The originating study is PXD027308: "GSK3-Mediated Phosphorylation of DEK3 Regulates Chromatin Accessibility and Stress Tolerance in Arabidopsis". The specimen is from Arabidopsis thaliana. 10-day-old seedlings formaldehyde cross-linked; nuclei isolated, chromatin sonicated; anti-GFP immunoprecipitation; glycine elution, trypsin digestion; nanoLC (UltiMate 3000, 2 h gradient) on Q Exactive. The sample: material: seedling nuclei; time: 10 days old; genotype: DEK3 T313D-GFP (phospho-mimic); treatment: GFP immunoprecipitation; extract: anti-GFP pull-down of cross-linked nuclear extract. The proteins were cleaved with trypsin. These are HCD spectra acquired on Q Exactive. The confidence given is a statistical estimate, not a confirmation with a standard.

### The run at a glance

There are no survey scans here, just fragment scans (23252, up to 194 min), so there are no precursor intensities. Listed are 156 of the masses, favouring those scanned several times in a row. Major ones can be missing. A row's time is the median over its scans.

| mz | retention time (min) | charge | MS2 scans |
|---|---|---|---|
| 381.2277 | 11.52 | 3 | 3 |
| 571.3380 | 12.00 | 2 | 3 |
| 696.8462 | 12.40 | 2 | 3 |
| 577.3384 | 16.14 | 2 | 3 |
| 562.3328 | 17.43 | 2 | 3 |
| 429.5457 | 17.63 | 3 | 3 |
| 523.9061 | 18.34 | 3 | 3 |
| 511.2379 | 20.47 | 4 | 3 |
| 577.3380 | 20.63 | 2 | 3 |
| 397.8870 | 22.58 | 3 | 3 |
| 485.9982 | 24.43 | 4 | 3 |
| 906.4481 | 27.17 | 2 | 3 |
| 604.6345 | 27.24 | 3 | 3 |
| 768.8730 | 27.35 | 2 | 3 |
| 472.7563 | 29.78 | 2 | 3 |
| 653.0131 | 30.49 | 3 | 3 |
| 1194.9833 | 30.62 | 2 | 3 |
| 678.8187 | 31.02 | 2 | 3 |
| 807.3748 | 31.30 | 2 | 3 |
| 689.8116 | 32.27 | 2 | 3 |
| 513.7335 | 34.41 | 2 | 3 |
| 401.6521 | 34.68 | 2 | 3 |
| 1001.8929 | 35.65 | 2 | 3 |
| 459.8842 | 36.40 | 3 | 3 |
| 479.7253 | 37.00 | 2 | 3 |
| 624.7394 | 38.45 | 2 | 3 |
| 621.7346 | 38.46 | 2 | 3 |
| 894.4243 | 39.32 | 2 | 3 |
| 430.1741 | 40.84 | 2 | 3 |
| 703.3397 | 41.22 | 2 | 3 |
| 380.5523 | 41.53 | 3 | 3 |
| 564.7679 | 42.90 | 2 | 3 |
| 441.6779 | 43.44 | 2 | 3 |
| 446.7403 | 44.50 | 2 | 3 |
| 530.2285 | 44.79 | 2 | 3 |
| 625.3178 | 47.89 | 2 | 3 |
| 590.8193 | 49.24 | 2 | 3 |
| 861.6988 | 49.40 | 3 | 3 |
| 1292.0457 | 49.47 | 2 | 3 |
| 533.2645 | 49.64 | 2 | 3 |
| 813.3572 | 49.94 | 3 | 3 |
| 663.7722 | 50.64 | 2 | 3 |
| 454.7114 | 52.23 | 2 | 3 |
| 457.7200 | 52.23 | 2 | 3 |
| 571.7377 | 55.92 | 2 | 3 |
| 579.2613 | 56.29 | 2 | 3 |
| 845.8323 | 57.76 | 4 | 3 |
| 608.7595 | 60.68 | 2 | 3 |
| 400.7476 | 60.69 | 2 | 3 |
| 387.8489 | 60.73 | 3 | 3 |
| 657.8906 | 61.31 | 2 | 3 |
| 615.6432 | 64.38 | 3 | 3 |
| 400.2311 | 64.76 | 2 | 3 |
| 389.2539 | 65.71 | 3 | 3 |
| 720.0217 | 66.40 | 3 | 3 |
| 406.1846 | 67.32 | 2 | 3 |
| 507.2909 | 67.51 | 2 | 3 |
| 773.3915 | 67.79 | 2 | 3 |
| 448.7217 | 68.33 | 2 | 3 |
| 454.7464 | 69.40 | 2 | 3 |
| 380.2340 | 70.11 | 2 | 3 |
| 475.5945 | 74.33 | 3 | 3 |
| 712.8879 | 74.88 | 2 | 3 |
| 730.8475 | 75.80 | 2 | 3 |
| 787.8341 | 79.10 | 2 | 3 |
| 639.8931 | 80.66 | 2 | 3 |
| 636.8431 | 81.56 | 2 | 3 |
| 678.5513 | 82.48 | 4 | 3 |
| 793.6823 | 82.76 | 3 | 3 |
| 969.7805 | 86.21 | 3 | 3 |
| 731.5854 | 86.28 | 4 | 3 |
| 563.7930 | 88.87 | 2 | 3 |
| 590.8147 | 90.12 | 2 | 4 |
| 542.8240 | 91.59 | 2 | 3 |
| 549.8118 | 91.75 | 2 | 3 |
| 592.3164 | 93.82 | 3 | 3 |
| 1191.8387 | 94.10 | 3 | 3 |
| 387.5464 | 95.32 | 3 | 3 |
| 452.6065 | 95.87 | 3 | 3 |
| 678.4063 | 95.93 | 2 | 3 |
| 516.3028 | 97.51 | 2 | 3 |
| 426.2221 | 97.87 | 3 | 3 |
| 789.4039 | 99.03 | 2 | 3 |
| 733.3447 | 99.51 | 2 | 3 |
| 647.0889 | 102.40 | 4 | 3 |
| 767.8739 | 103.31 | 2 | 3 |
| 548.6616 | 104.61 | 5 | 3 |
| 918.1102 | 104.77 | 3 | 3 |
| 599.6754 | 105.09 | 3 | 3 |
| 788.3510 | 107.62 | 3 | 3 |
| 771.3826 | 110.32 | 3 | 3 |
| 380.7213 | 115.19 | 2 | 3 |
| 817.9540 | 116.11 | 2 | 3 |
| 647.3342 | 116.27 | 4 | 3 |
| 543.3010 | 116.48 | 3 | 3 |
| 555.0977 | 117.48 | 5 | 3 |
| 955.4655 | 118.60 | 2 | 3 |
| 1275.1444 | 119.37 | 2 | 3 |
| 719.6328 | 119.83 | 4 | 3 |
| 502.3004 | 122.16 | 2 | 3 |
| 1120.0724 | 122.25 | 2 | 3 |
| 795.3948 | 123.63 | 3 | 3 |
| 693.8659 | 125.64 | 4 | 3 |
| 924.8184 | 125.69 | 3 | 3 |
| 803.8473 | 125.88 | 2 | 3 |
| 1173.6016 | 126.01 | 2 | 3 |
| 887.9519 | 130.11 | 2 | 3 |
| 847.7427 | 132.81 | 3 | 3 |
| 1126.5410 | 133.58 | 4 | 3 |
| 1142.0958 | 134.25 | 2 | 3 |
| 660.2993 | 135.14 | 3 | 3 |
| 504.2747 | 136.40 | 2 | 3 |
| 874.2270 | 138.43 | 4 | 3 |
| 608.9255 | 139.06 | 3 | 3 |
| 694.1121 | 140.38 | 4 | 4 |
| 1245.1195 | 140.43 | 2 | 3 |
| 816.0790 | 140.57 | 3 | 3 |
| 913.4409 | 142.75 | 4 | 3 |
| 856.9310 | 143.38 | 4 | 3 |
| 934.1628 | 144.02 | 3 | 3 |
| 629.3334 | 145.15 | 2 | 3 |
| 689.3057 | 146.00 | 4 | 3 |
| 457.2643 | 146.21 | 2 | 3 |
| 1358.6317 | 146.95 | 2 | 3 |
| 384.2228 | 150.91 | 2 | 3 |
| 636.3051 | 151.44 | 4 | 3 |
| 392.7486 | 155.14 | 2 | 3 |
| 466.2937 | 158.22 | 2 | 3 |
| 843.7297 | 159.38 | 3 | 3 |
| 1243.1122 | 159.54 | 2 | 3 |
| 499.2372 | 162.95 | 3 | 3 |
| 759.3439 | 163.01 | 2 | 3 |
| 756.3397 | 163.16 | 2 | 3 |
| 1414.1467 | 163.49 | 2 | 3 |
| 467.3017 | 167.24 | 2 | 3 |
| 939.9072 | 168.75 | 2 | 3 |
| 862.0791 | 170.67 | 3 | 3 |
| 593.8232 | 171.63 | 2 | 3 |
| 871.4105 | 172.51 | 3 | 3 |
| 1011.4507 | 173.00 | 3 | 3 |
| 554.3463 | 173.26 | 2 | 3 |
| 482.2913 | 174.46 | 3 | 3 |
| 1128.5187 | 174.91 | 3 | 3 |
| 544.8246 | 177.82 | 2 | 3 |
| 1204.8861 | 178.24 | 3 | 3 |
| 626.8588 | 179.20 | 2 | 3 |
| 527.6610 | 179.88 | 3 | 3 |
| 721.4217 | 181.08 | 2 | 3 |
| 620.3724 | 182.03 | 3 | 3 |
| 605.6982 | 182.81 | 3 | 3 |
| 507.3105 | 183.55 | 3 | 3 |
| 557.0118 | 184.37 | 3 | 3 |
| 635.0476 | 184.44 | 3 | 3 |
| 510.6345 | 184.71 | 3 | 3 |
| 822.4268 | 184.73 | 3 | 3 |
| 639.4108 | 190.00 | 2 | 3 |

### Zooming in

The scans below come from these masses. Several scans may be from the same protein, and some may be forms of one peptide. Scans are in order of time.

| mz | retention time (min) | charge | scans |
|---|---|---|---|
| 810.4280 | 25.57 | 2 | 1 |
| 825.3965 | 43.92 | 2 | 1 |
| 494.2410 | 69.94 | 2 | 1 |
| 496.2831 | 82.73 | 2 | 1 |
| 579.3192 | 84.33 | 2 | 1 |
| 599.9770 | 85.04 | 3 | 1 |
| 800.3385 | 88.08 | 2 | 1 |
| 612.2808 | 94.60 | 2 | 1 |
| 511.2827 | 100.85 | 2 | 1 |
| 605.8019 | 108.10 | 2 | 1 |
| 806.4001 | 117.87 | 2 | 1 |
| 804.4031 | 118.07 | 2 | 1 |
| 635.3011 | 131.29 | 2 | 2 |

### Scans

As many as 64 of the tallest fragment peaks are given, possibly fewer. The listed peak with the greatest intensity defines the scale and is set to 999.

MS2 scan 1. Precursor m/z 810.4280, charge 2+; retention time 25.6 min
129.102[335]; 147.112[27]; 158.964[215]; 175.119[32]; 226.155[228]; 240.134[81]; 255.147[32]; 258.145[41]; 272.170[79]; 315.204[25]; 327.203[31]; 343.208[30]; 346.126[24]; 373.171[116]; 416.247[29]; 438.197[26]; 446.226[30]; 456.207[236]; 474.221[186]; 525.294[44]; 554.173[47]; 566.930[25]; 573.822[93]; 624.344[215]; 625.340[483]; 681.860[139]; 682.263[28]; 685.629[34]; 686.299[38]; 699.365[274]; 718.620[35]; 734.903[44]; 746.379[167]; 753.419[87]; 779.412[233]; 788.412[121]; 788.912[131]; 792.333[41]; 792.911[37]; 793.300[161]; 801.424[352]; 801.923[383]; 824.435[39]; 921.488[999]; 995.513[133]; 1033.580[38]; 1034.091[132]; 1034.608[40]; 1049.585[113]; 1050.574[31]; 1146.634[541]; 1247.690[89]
Possible peptides:
1) KEDTPKPAQPGQAPR 99%
From: Small ribosomal subunit protein eS26x (RPS26C, Q9LYK9)
Interpreted peaks: 175.119 (y(1)), 226.155 (internal-PK), 240.134 (b(2)-H2O), 255.147 (y(2)-NH3), 258.145 (b(2)), 272.170 (y(2)), 327.203 (internal-TPK), 343.208 (y(3)), 346.126 (internal-EDT), 373.171 (b(3)), 446.226 (a(4)), 456.207 (b(4)-H2O), 474.221 (b(4)), 525.294 (y(10) 2+), 573.822 (y(11) 2+), 624.344 (y(12) 2+), 625.340 (y(6)), 681.860 (y(13) 2+), 699.365 (b(6)), 746.379 (y(14) 2+), 801.424 (precursor-H2O 2+), 801.923 (precursor-H2O 2+ iso1), 824.435 (y(8)), 921.488 (y(9)), 995.513 (b(9)), 1049.585 (y(10)), 1146.634 (y(11)), 1247.690 (y(12))

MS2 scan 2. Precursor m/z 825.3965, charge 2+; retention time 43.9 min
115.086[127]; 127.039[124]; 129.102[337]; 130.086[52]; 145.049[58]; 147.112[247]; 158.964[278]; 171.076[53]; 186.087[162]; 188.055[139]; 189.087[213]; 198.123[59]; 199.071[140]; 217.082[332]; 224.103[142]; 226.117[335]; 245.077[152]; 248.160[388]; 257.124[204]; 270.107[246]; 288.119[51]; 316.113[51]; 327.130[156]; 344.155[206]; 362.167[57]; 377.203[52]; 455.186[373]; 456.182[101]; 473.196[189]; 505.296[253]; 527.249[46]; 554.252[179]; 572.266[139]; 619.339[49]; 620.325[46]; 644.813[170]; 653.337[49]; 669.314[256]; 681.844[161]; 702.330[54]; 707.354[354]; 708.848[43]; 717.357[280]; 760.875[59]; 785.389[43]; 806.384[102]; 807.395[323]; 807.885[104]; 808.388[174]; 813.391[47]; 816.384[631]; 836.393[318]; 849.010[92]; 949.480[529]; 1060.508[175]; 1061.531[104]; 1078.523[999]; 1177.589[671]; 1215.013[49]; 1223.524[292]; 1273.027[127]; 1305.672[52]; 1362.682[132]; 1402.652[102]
Possible peptides:
1) ESAGQVELESDKETK 99%
From: Protein TIC 214 (TIC214, P56785)
Interpreted peaks: 129.102 (y(1)-H2O), 130.086 (y(1)-NH3), 147.112 (y(1)), 186.087 (internal-GQ), 189.087 (a(2)), 199.071 (b(2)-H2O), 217.082 (b(2)), 248.160 (y(2)), 257.124 (internal-AGQ), 270.107 (b(3)-H2O), 288.119 (b(3)), 327.130 (b(4)-H2O), 344.155 (internal-SAGQ), 377.203 (y(3)), 455.186 (b(5)-H2O), 473.196 (b(5)), 505.296 (y(4)), 554.252 (b(6)-H2O), 572.266 (b(6)), 620.325 (y(5)), 644.813 (y(11)-NH3 2+), 653.337 (y(11) 2+), 681.844 (y(12) 2+), 707.354 (y(6)), 708.848 (y(13)-NH3 2+), 717.357 (y(13) 2+), 760.875 (y(14) 2+), 816.384 (precursor-H2O 2+), 836.393 (y(7)), 949.480 (y(8)), 1060.508 (y(9)-H2O), 1078.523 (y(9)), 1177.589 (y(10)), 1362.682 (y(12))

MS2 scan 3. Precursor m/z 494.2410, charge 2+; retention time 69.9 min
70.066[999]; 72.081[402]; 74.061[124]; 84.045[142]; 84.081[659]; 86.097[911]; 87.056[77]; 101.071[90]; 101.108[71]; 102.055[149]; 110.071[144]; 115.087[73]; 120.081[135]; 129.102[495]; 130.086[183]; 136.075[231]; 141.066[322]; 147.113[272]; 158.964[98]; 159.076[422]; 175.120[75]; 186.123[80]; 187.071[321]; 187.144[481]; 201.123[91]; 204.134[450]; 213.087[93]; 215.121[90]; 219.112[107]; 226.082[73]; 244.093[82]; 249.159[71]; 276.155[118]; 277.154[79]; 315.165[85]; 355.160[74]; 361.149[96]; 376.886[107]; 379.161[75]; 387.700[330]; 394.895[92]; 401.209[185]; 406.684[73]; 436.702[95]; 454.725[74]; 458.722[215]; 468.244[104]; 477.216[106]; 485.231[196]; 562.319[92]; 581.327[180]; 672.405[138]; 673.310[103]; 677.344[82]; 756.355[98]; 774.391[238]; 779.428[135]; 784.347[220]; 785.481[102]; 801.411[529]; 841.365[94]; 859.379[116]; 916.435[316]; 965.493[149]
Possible peptides:
1) ADGYILEGK, carrying a sodium ion in place of a proton (+21.982 Da) at an undetermined site 90%
From: Small ribosomal subunit protein eS8z (RPS8A, Q93VG5) (or a close relative)
Interpreted peaks: 84.081 (immonium K-NH3), 86.097 (immonium L/I), 101.108 (immonium K), 129.102 (y(1)-H2O), 130.086 (y(1)-NH3), 136.075 (immonium Y), 147.113 (y(1)), 159.076 (a(2)), 186.123 (y(2)-H2O), 187.071 (b(2)), 204.134 (y(2)), 226.082 (b(3)-H2O), 244.093 (b(3)), 355.160 (y(3)), 401.209 (y(7) 2+), 458.722 (y(8) 2+), 468.244 (y(4)), 485.231 (precursor-H2O 2+), 581.327 (y(5)), 756.355 (a(7)), 784.347 (b(7)), 801.411 (y(7)), 841.365 (b(8)), 916.435 (y(8))

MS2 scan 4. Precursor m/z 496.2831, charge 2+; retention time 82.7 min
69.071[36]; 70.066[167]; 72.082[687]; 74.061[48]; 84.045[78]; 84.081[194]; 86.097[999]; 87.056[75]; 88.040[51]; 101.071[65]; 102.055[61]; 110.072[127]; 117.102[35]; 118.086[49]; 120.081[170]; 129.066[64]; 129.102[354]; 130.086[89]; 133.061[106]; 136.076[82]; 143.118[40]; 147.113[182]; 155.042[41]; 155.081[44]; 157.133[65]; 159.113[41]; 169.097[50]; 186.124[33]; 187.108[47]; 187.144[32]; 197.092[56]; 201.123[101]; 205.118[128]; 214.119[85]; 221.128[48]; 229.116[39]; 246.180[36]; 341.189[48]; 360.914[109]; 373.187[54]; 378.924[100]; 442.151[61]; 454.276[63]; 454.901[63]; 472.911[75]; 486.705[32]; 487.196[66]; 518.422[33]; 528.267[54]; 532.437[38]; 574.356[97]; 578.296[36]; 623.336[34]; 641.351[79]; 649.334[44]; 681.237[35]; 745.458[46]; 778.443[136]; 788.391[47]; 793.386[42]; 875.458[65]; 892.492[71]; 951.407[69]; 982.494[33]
Possible peptides:
1) VNGFTNLVK 98%
From: PWWP domain-containing protein 2 (PDP2, Q9SF36)
Interpreted peaks: 72.082 (immonium V), 74.061 (immonium T), 84.081 (immonium K-NH3), 86.097 (immonium L/I), 87.056 (immonium N), 120.081 (immonium F), 129.102 (y(1)-H2O), 130.086 (y(1)-NH3), 147.113 (y(1)), 186.124 (a(2)), 197.092 (b(2)-NH3), 214.119 (b(2)), 246.180 (y(2)), 574.356 (y(5)), 778.443 (y(7)), 875.458 (y(8)-NH3), 892.492 (y(8))

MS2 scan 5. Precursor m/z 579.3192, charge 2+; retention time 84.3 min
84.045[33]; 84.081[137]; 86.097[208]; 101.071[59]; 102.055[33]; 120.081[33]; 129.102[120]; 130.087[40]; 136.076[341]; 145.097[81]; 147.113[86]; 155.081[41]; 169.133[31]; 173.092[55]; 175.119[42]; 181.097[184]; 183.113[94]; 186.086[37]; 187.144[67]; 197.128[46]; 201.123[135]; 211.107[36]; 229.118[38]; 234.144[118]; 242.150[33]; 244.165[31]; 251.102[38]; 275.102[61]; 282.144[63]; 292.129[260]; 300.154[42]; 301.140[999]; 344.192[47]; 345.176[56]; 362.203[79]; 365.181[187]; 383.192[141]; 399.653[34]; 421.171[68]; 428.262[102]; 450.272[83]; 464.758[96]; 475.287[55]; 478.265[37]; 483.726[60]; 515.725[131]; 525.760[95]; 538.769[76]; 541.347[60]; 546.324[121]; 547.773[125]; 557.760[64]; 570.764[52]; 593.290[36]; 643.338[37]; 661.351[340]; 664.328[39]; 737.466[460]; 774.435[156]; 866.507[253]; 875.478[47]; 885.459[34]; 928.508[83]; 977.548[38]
Possible peptides: no peptide assigned

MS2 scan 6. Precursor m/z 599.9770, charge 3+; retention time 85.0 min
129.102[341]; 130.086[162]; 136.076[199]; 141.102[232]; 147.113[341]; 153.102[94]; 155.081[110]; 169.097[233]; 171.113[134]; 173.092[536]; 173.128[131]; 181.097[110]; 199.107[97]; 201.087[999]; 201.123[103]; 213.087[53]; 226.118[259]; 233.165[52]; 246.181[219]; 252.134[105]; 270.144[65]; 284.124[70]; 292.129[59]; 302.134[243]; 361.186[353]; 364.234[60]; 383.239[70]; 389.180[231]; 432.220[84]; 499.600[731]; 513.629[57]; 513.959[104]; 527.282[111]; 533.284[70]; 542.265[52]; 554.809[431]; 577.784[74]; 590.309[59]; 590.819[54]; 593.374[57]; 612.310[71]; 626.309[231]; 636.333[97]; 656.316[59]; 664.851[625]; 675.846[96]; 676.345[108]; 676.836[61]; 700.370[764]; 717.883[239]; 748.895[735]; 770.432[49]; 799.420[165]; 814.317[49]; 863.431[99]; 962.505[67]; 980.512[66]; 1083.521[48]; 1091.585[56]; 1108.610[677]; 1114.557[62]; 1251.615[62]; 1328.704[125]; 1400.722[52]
Possible peptides:
1) AETPAGYPC[+45.9877]IRPIHVK 90%
From: Germin-like protein subfamily 3 member 1 (GLP1, P94040)
Interpreted peaks: 129.102 (y(1)-H2O), 130.086 (y(1)-NH3), 136.076 (immonium Y), 141.102 (internal-PA-CO), 147.113 (y(1)), 169.097 (internal-PA), 171.113 (internal-TP-CO), 173.092 (a(2)), 181.097 (internal-TP-H2O), 199.107 (internal-TP), 201.087 (b(2)), 226.118 (internal-PAG), 246.181 (y(2)), 252.134 (internal-TPA-H2O), 270.144 (internal-TPA), 284.124 (b(3)-H2O), 292.129 (internal-AGY), 302.134 (b(3)), 383.239 (y(3)), 389.180 (internal-PAGY), 499.600 (y(13) 3+), 533.284 (y(14) 3+), 554.809 (y(9) 2+), 593.374 (y(5)), 664.851 (y(11) 2+), 700.370 (y(12) 2+), 748.895 (y(13) 2+), 799.420 (y(14) 2+), 1091.585 (y(9)-NH3), 1108.610 (y(9)), 1328.704 (y(11))

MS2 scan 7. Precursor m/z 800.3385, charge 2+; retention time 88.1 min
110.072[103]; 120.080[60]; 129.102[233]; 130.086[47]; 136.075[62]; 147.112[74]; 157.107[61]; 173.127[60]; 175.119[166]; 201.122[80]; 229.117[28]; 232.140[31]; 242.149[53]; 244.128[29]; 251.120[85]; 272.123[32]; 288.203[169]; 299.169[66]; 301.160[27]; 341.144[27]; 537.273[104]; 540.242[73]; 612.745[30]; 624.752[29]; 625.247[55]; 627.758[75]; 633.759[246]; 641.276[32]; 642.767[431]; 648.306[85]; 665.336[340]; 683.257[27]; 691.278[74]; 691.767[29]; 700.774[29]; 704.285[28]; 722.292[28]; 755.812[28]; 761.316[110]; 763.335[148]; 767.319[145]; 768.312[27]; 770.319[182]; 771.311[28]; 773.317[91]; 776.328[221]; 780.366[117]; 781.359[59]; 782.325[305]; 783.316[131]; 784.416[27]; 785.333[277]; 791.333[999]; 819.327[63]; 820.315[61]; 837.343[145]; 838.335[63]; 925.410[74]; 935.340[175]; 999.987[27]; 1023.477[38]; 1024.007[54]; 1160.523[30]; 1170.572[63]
Possible peptides: no peptide assigned

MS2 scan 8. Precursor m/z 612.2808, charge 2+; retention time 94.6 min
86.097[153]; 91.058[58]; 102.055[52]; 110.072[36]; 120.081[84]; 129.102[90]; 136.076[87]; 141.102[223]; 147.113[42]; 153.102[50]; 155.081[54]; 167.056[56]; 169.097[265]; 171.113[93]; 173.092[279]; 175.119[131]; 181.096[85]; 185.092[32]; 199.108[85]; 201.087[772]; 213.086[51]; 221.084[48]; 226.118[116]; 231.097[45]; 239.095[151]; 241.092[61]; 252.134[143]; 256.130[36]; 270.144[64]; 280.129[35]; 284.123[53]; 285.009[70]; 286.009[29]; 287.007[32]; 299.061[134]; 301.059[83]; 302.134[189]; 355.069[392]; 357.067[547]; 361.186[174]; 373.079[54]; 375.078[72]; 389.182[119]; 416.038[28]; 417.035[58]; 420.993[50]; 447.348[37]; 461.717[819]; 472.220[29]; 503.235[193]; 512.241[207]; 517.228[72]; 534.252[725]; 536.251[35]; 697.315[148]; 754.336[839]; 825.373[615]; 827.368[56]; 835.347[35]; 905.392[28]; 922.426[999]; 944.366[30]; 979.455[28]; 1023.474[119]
Relative to scan 6, this peptide measures about 574.36 Da lighter. The peaks in common include that scan's b(2) and b(3). Shifted by that mass, divided by the ion's charge: that scan's y(9) to 534.252 (y(4) here), y(11) to 754.336 (y(6) here), y(13) 2+ to 461.717 (y(8) 2+ here), y(14) 2+ to 512.241 (y(9) 2+ here).
Possible peptides:
1) AETPAGYPC[+45.9877]IR 90%
From: Germin-like protein subfamily 3 member 1 (GLP1, P94040)
Interpreted peaks: 86.097 (immonium L/I), 102.055 (immonium E), 136.076 (immonium Y), 141.102 (internal-PA-CO), 169.097 (internal-PA), 171.113 (internal-TP-CO), 173.092 (a(2)), 175.119 (y(1)), 181.096 (internal-TP-H2O), 199.108 (internal-TP), 201.087 (b(2)), 213.086 (internal-ET-H2O), 226.118 (internal-PAG), 231.097 (internal-ET), 252.134 (internal-TPA-H2O), 270.144 (internal-TPA), 284.123 (b(3)-H2O), 302.134 (b(3)), 389.182 (internal-PAGY), 461.717 (y(8) 2+), 503.235 (y(9)-H2O 2+), 512.241 (y(9) 2+), 517.228 (y(4)-NH3), 534.252 (y(4)), 697.315 (y(5)), 754.336 (y(6)), 825.373 (y(7)), 905.392 (y(8)-NH3), 922.426 (y(8)), 1023.474 (y(9))

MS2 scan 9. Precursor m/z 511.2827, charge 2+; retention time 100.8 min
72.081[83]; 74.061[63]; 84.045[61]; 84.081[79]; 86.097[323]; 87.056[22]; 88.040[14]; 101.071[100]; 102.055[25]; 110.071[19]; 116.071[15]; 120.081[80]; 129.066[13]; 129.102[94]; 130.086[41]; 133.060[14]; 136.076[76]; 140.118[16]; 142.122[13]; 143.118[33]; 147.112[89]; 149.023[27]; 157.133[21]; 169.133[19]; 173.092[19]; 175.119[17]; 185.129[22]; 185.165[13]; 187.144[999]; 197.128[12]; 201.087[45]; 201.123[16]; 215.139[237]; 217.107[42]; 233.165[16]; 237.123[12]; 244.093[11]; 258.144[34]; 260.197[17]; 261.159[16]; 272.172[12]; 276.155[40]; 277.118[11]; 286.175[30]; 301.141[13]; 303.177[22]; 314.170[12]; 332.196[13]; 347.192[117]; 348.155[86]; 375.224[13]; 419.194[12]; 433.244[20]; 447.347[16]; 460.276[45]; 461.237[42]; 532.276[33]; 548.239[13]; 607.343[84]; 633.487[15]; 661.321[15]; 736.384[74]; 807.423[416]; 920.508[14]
Possible peptides:
1) TLAEFIAEK 99%
From: PWWP domain-containing protein 2 (PDP2, Q9SF36)
Interpreted peaks: 74.061 (a(1)), 84.045 (immonium E-H2O), 84.081 (immonium K-NH3), 86.097 (immonium L/I), 102.055 (immonium E), 120.081 (immonium F), 129.102 (y(1)-H2O), 130.086 (y(1)-NH3), 147.112 (y(1)), 157.133 (internal-LA-CO), 173.092 (internal-AE-CO), 185.129 (internal-LA), 187.144 (a(2)), 197.128 (b(2)-H2O), 201.087 (internal-AE), 215.139 (b(2)), 233.165 (internal-FI-CO), 258.144 (y(2)-H2O), 261.159 (internal-FI), 276.155 (y(2)), 277.118 (internal-EF), 286.175 (b(3)), 314.170 (internal-LAE), 332.196 (internal-FIA), 347.192 (y(3)), 348.155 (internal-AEF), 460.276 (y(4)), 461.237 (internal-LAEF), 607.343 (y(5)), 736.384 (y(6)), 807.423 (y(7)), 920.508 (y(8))

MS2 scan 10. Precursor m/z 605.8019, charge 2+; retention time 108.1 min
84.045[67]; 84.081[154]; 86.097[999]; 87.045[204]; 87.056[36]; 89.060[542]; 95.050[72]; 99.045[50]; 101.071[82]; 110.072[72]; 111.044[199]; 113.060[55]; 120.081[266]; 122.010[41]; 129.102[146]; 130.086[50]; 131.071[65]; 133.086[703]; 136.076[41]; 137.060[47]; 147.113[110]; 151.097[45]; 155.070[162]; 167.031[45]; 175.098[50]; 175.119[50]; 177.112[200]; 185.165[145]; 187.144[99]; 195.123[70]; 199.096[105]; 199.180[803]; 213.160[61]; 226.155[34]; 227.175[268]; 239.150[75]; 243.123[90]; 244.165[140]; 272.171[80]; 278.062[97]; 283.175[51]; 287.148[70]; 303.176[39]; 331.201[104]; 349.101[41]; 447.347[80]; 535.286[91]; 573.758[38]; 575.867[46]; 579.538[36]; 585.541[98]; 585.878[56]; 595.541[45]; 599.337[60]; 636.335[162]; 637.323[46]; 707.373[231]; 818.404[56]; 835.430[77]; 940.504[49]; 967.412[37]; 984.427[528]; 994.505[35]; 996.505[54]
Possible peptides:
1) LIC[+45.9877]QATGFSPK 90%
Interpreted peaks: 84.045 (immonium Q-NH3), 84.081 (immonium K-NH3), 86.097 (immonium L/I), 101.071 (immonium Q), 120.081 (immonium F), 129.102 (y(1)-H2O), 130.086 (y(1)-NH3), 147.113 (y(1)), 199.180 (a(2)), 226.155 (y(2)-H2O), 227.175 (b(2)), 244.165 (y(2)), 278.062 (internal-C[+45.9877]Q), 331.201 (y(3)), 349.101 (internal-C[+45.9877]QA), 535.286 (y(5)), 636.335 (y(6)), 707.373 (y(7)), 818.404 (y(8)-NH3), 835.430 (y(8)), 984.427 (y(9))

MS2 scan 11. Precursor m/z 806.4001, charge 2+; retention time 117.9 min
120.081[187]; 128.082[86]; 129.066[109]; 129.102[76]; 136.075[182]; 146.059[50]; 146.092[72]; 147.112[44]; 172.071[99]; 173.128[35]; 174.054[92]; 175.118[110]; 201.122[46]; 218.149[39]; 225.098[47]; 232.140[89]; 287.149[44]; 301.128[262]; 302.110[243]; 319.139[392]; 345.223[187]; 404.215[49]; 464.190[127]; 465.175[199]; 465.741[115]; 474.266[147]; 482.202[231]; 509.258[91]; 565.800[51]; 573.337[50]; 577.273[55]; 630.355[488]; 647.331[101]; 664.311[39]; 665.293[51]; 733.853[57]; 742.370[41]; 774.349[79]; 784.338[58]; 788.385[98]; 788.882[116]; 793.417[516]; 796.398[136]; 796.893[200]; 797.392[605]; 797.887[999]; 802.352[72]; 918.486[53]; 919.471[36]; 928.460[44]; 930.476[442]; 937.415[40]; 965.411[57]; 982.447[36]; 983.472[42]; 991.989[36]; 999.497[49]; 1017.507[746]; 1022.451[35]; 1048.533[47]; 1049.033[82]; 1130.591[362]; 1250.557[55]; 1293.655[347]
Possible peptides:
1) QW(kyn)YLSHYGVELGR 90%
From: Small ribosomal subunit protein eS8z (RPS8A, Q93VG5)
Interpreted peaks: 136.075 (immonium Y), 173.128 (internal-LS-CO), 175.118 (y(1)), 201.122 (internal-LS), 225.098 (internal-SH), 232.140 (y(2)), 301.128 (b(2)-H2O), 302.110 (b(2)-NH3), 319.139 (b(2)), 345.223 (y(3)), 464.190 (b(3)-H2O), 465.175 (b(3)-NH3), 465.741 (y(8) 2+), 474.266 (y(4)), 482.202 (b(3)), 509.258 (y(9) 2+), 565.800 (y(10) 2+), 573.337 (y(5)), 577.273 (b(4)-H2O), 630.355 (y(6)), 647.331 (y(11) 2+), 664.311 (b(5)-H2O), 665.293 (b(5)-NH3), 733.853 (y(12)-NH3 2+), 742.370 (y(12) 2+), 793.417 (y(7)), 797.392 (precursor-H2O 2+), 797.887 (precursor-NH3 2+), 802.352 (b(6)-NH3), 930.476 (y(8)), 965.411 (b(7)-NH3), 982.447 (b(7)), 999.497 (y(9)-H2O), 1017.507 (y(9)), 1130.591 (y(10)), 1293.655 (y(11))

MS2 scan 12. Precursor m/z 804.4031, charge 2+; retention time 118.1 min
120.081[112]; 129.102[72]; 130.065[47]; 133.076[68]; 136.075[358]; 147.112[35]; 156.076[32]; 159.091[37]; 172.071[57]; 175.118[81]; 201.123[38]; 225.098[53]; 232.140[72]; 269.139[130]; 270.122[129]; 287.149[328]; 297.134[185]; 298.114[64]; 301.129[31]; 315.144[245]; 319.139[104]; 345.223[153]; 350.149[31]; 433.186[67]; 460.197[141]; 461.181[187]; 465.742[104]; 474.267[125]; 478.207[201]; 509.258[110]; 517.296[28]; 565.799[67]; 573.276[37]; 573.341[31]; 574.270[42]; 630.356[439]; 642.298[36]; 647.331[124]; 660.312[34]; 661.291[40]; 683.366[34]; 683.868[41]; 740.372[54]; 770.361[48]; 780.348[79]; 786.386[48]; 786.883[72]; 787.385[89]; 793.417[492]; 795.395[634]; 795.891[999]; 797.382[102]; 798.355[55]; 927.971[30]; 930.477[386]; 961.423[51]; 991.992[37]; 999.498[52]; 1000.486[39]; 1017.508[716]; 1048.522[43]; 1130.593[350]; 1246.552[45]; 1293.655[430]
Relative to scan 11, this peptide measures about 3.99 Da lighter. Shared peaks include scan 11's y(8), y(8) 2+, y(9), y(9) 2+, y(10), y(10) 2+, y(11) and y(11) 2+. Moved by the same mass, divided by the ion's charge: scan 11's b(2) to 315.144, b(3) to 478.207, y(12) 2+ to 740.372.
Possible peptides:
1) QWYLSHYGVELGR 99%
From: Small ribosomal subunit protein eS8z (RPS8A, Q93VG5)
Interpreted peaks: 136.075 (immonium Y), 159.091 (immonium W), 175.118 (y(1)), 201.123 (internal-LS), 225.098 (internal-SH), 232.140 (y(2)), 287.149 (a(2)), 297.134 (b(2)-H2O), 298.114 (b(2)-NH3), 301.129 (internal-HY), 315.144 (b(2)), 345.223 (y(3)), 350.149 (internal-WY), 460.197 (b(3)-H2O), 461.181 (b(3)-NH3), 465.742 (y(8) 2+), 474.267 (y(4)), 478.207 (b(3)), 509.258 (y(9) 2+), 565.799 (y(10) 2+), 573.276 (b(4)-H2O), 574.270 (b(4)-NH3), 630.356 (y(6)), 647.331 (y(11) 2+), 660.312 (b(5)-H2O), 661.291 (b(5)-NH3), 740.372 (y(12) 2+), 793.417 (y(7)), 795.395 (precursor-H2O 2+), 795.891 (precursor-NH3 2+), 798.355 (b(6)-NH3), 930.477 (y(8)), 961.423 (b(7)-NH3), 999.498 (y(9)-H2O), 1000.486 (y(9)-NH3), 1017.508 (y(9)), 1130.593 (y(10)), 1246.552 (b(10)-NH3), 1293.655 (y(11))

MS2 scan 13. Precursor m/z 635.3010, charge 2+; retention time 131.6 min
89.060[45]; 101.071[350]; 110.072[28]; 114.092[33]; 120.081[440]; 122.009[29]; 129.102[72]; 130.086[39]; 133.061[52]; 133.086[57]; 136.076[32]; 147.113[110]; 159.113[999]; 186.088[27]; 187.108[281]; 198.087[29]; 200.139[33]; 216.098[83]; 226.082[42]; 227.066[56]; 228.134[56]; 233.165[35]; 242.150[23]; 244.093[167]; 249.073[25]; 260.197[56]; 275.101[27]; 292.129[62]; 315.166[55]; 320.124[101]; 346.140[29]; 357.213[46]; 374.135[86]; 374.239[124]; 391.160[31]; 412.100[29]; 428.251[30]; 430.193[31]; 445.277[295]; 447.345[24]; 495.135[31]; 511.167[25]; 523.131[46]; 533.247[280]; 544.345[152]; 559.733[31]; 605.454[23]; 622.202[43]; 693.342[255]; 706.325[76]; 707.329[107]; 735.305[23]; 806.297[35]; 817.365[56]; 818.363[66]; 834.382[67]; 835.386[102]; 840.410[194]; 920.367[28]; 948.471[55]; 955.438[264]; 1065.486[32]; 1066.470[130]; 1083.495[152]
Possible peptides:
1) SVQDFC[+45.9877]VANLK 90%
From: Germin-like protein subfamily 3 member 1 (GLP1, P94040)
Interpreted peaks: 101.071 (immonium Q), 120.081 (immonium F), 129.102 (y(1)-H2O), 130.086 (y(1)-NH3), 147.113 (y(1)), 159.113 (a(2)), 186.088 (internal-AN), 187.108 (b(2)), 200.139 (internal-VQ-CO), 216.098 (internal-QD-CO), 228.134 (internal-VQ), 244.093 (internal-QD), 249.073 (internal-C[+45.9877]V), 260.197 (y(2)), 315.166 (b(3)), 357.213 (y(3)-NH3), 374.239 (y(3)), 391.160 (internal-QDF), 412.100 (internal-DFC[+45.9877]), 428.251 (y(4)-NH3), 430.193 (b(4)), 445.277 (y(4)), 511.167 (internal-DFC[+45.9877]V), 533.247 (y(9)-H2O 2+), 544.345 (y(5)), 693.342 (y(6)), 840.410 (y(7)), 955.438 (y(8)), 1065.486 (y(9)-H2O), 1066.470 (y(9)-NH3), 1083.495 (y(9))

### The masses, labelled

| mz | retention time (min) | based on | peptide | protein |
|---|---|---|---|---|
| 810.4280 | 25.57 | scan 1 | KEDTPKPAQPGQAPR | RPS26C |
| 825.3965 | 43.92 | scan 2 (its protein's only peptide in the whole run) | ESAGQVELESDKETK | TIC214 (rests on one peptide) |
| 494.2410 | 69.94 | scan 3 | ADGYILEGK + a sodium ion in place of a proton (+21.982 Da) (site open) | RPS8A (or a close relative) |
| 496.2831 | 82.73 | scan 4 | VNGFTNLVK | PDP2 |
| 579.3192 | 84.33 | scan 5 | unknown | - |
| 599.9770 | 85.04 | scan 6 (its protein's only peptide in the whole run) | AETPAGYPC[+45.9877]IRPIHVK | GLP1 (rests on one peptide) |
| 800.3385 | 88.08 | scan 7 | unknown | - |
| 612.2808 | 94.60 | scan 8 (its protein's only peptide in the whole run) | AETPAGYPC[+45.9877]IR | GLP1 (rests on one peptide) |
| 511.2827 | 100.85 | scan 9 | TLAEFIAEK | PDP2 |
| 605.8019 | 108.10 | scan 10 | LIC[+45.9877]QATGFSPK | - |
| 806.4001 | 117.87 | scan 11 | QW(kyn)YLSHYGVELGR | RPS8A |
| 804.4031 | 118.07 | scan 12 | QWYLSHYGVELGR | RPS8A |
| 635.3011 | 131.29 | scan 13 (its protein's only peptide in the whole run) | SVQDFC[+45.9877]VANLK | GLP1 (rests on one peptide) |

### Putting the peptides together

- Scans 3, 11 and 12: 2 peptides of Small ribosomal subunit protein eS8z (RPS8A, Q93VG5). These scans cover residues 112-124 and 196-204 of its 222 residues. 1 of the peptides could also come from a close relative.
- Scans 4 and 9: 2 peptides of PWWP domain-containing protein 2 (PDP2, Q9SF36). These scans cover residues 61-69 and 465-473 of its 726 residues.
- Scans 6, 8 and 13: 3 peptides of Germin-like protein subfamily 3 member 1 (GLP1, P94040). These scans cover residues 18-28 and 30-45 of its 208 residues.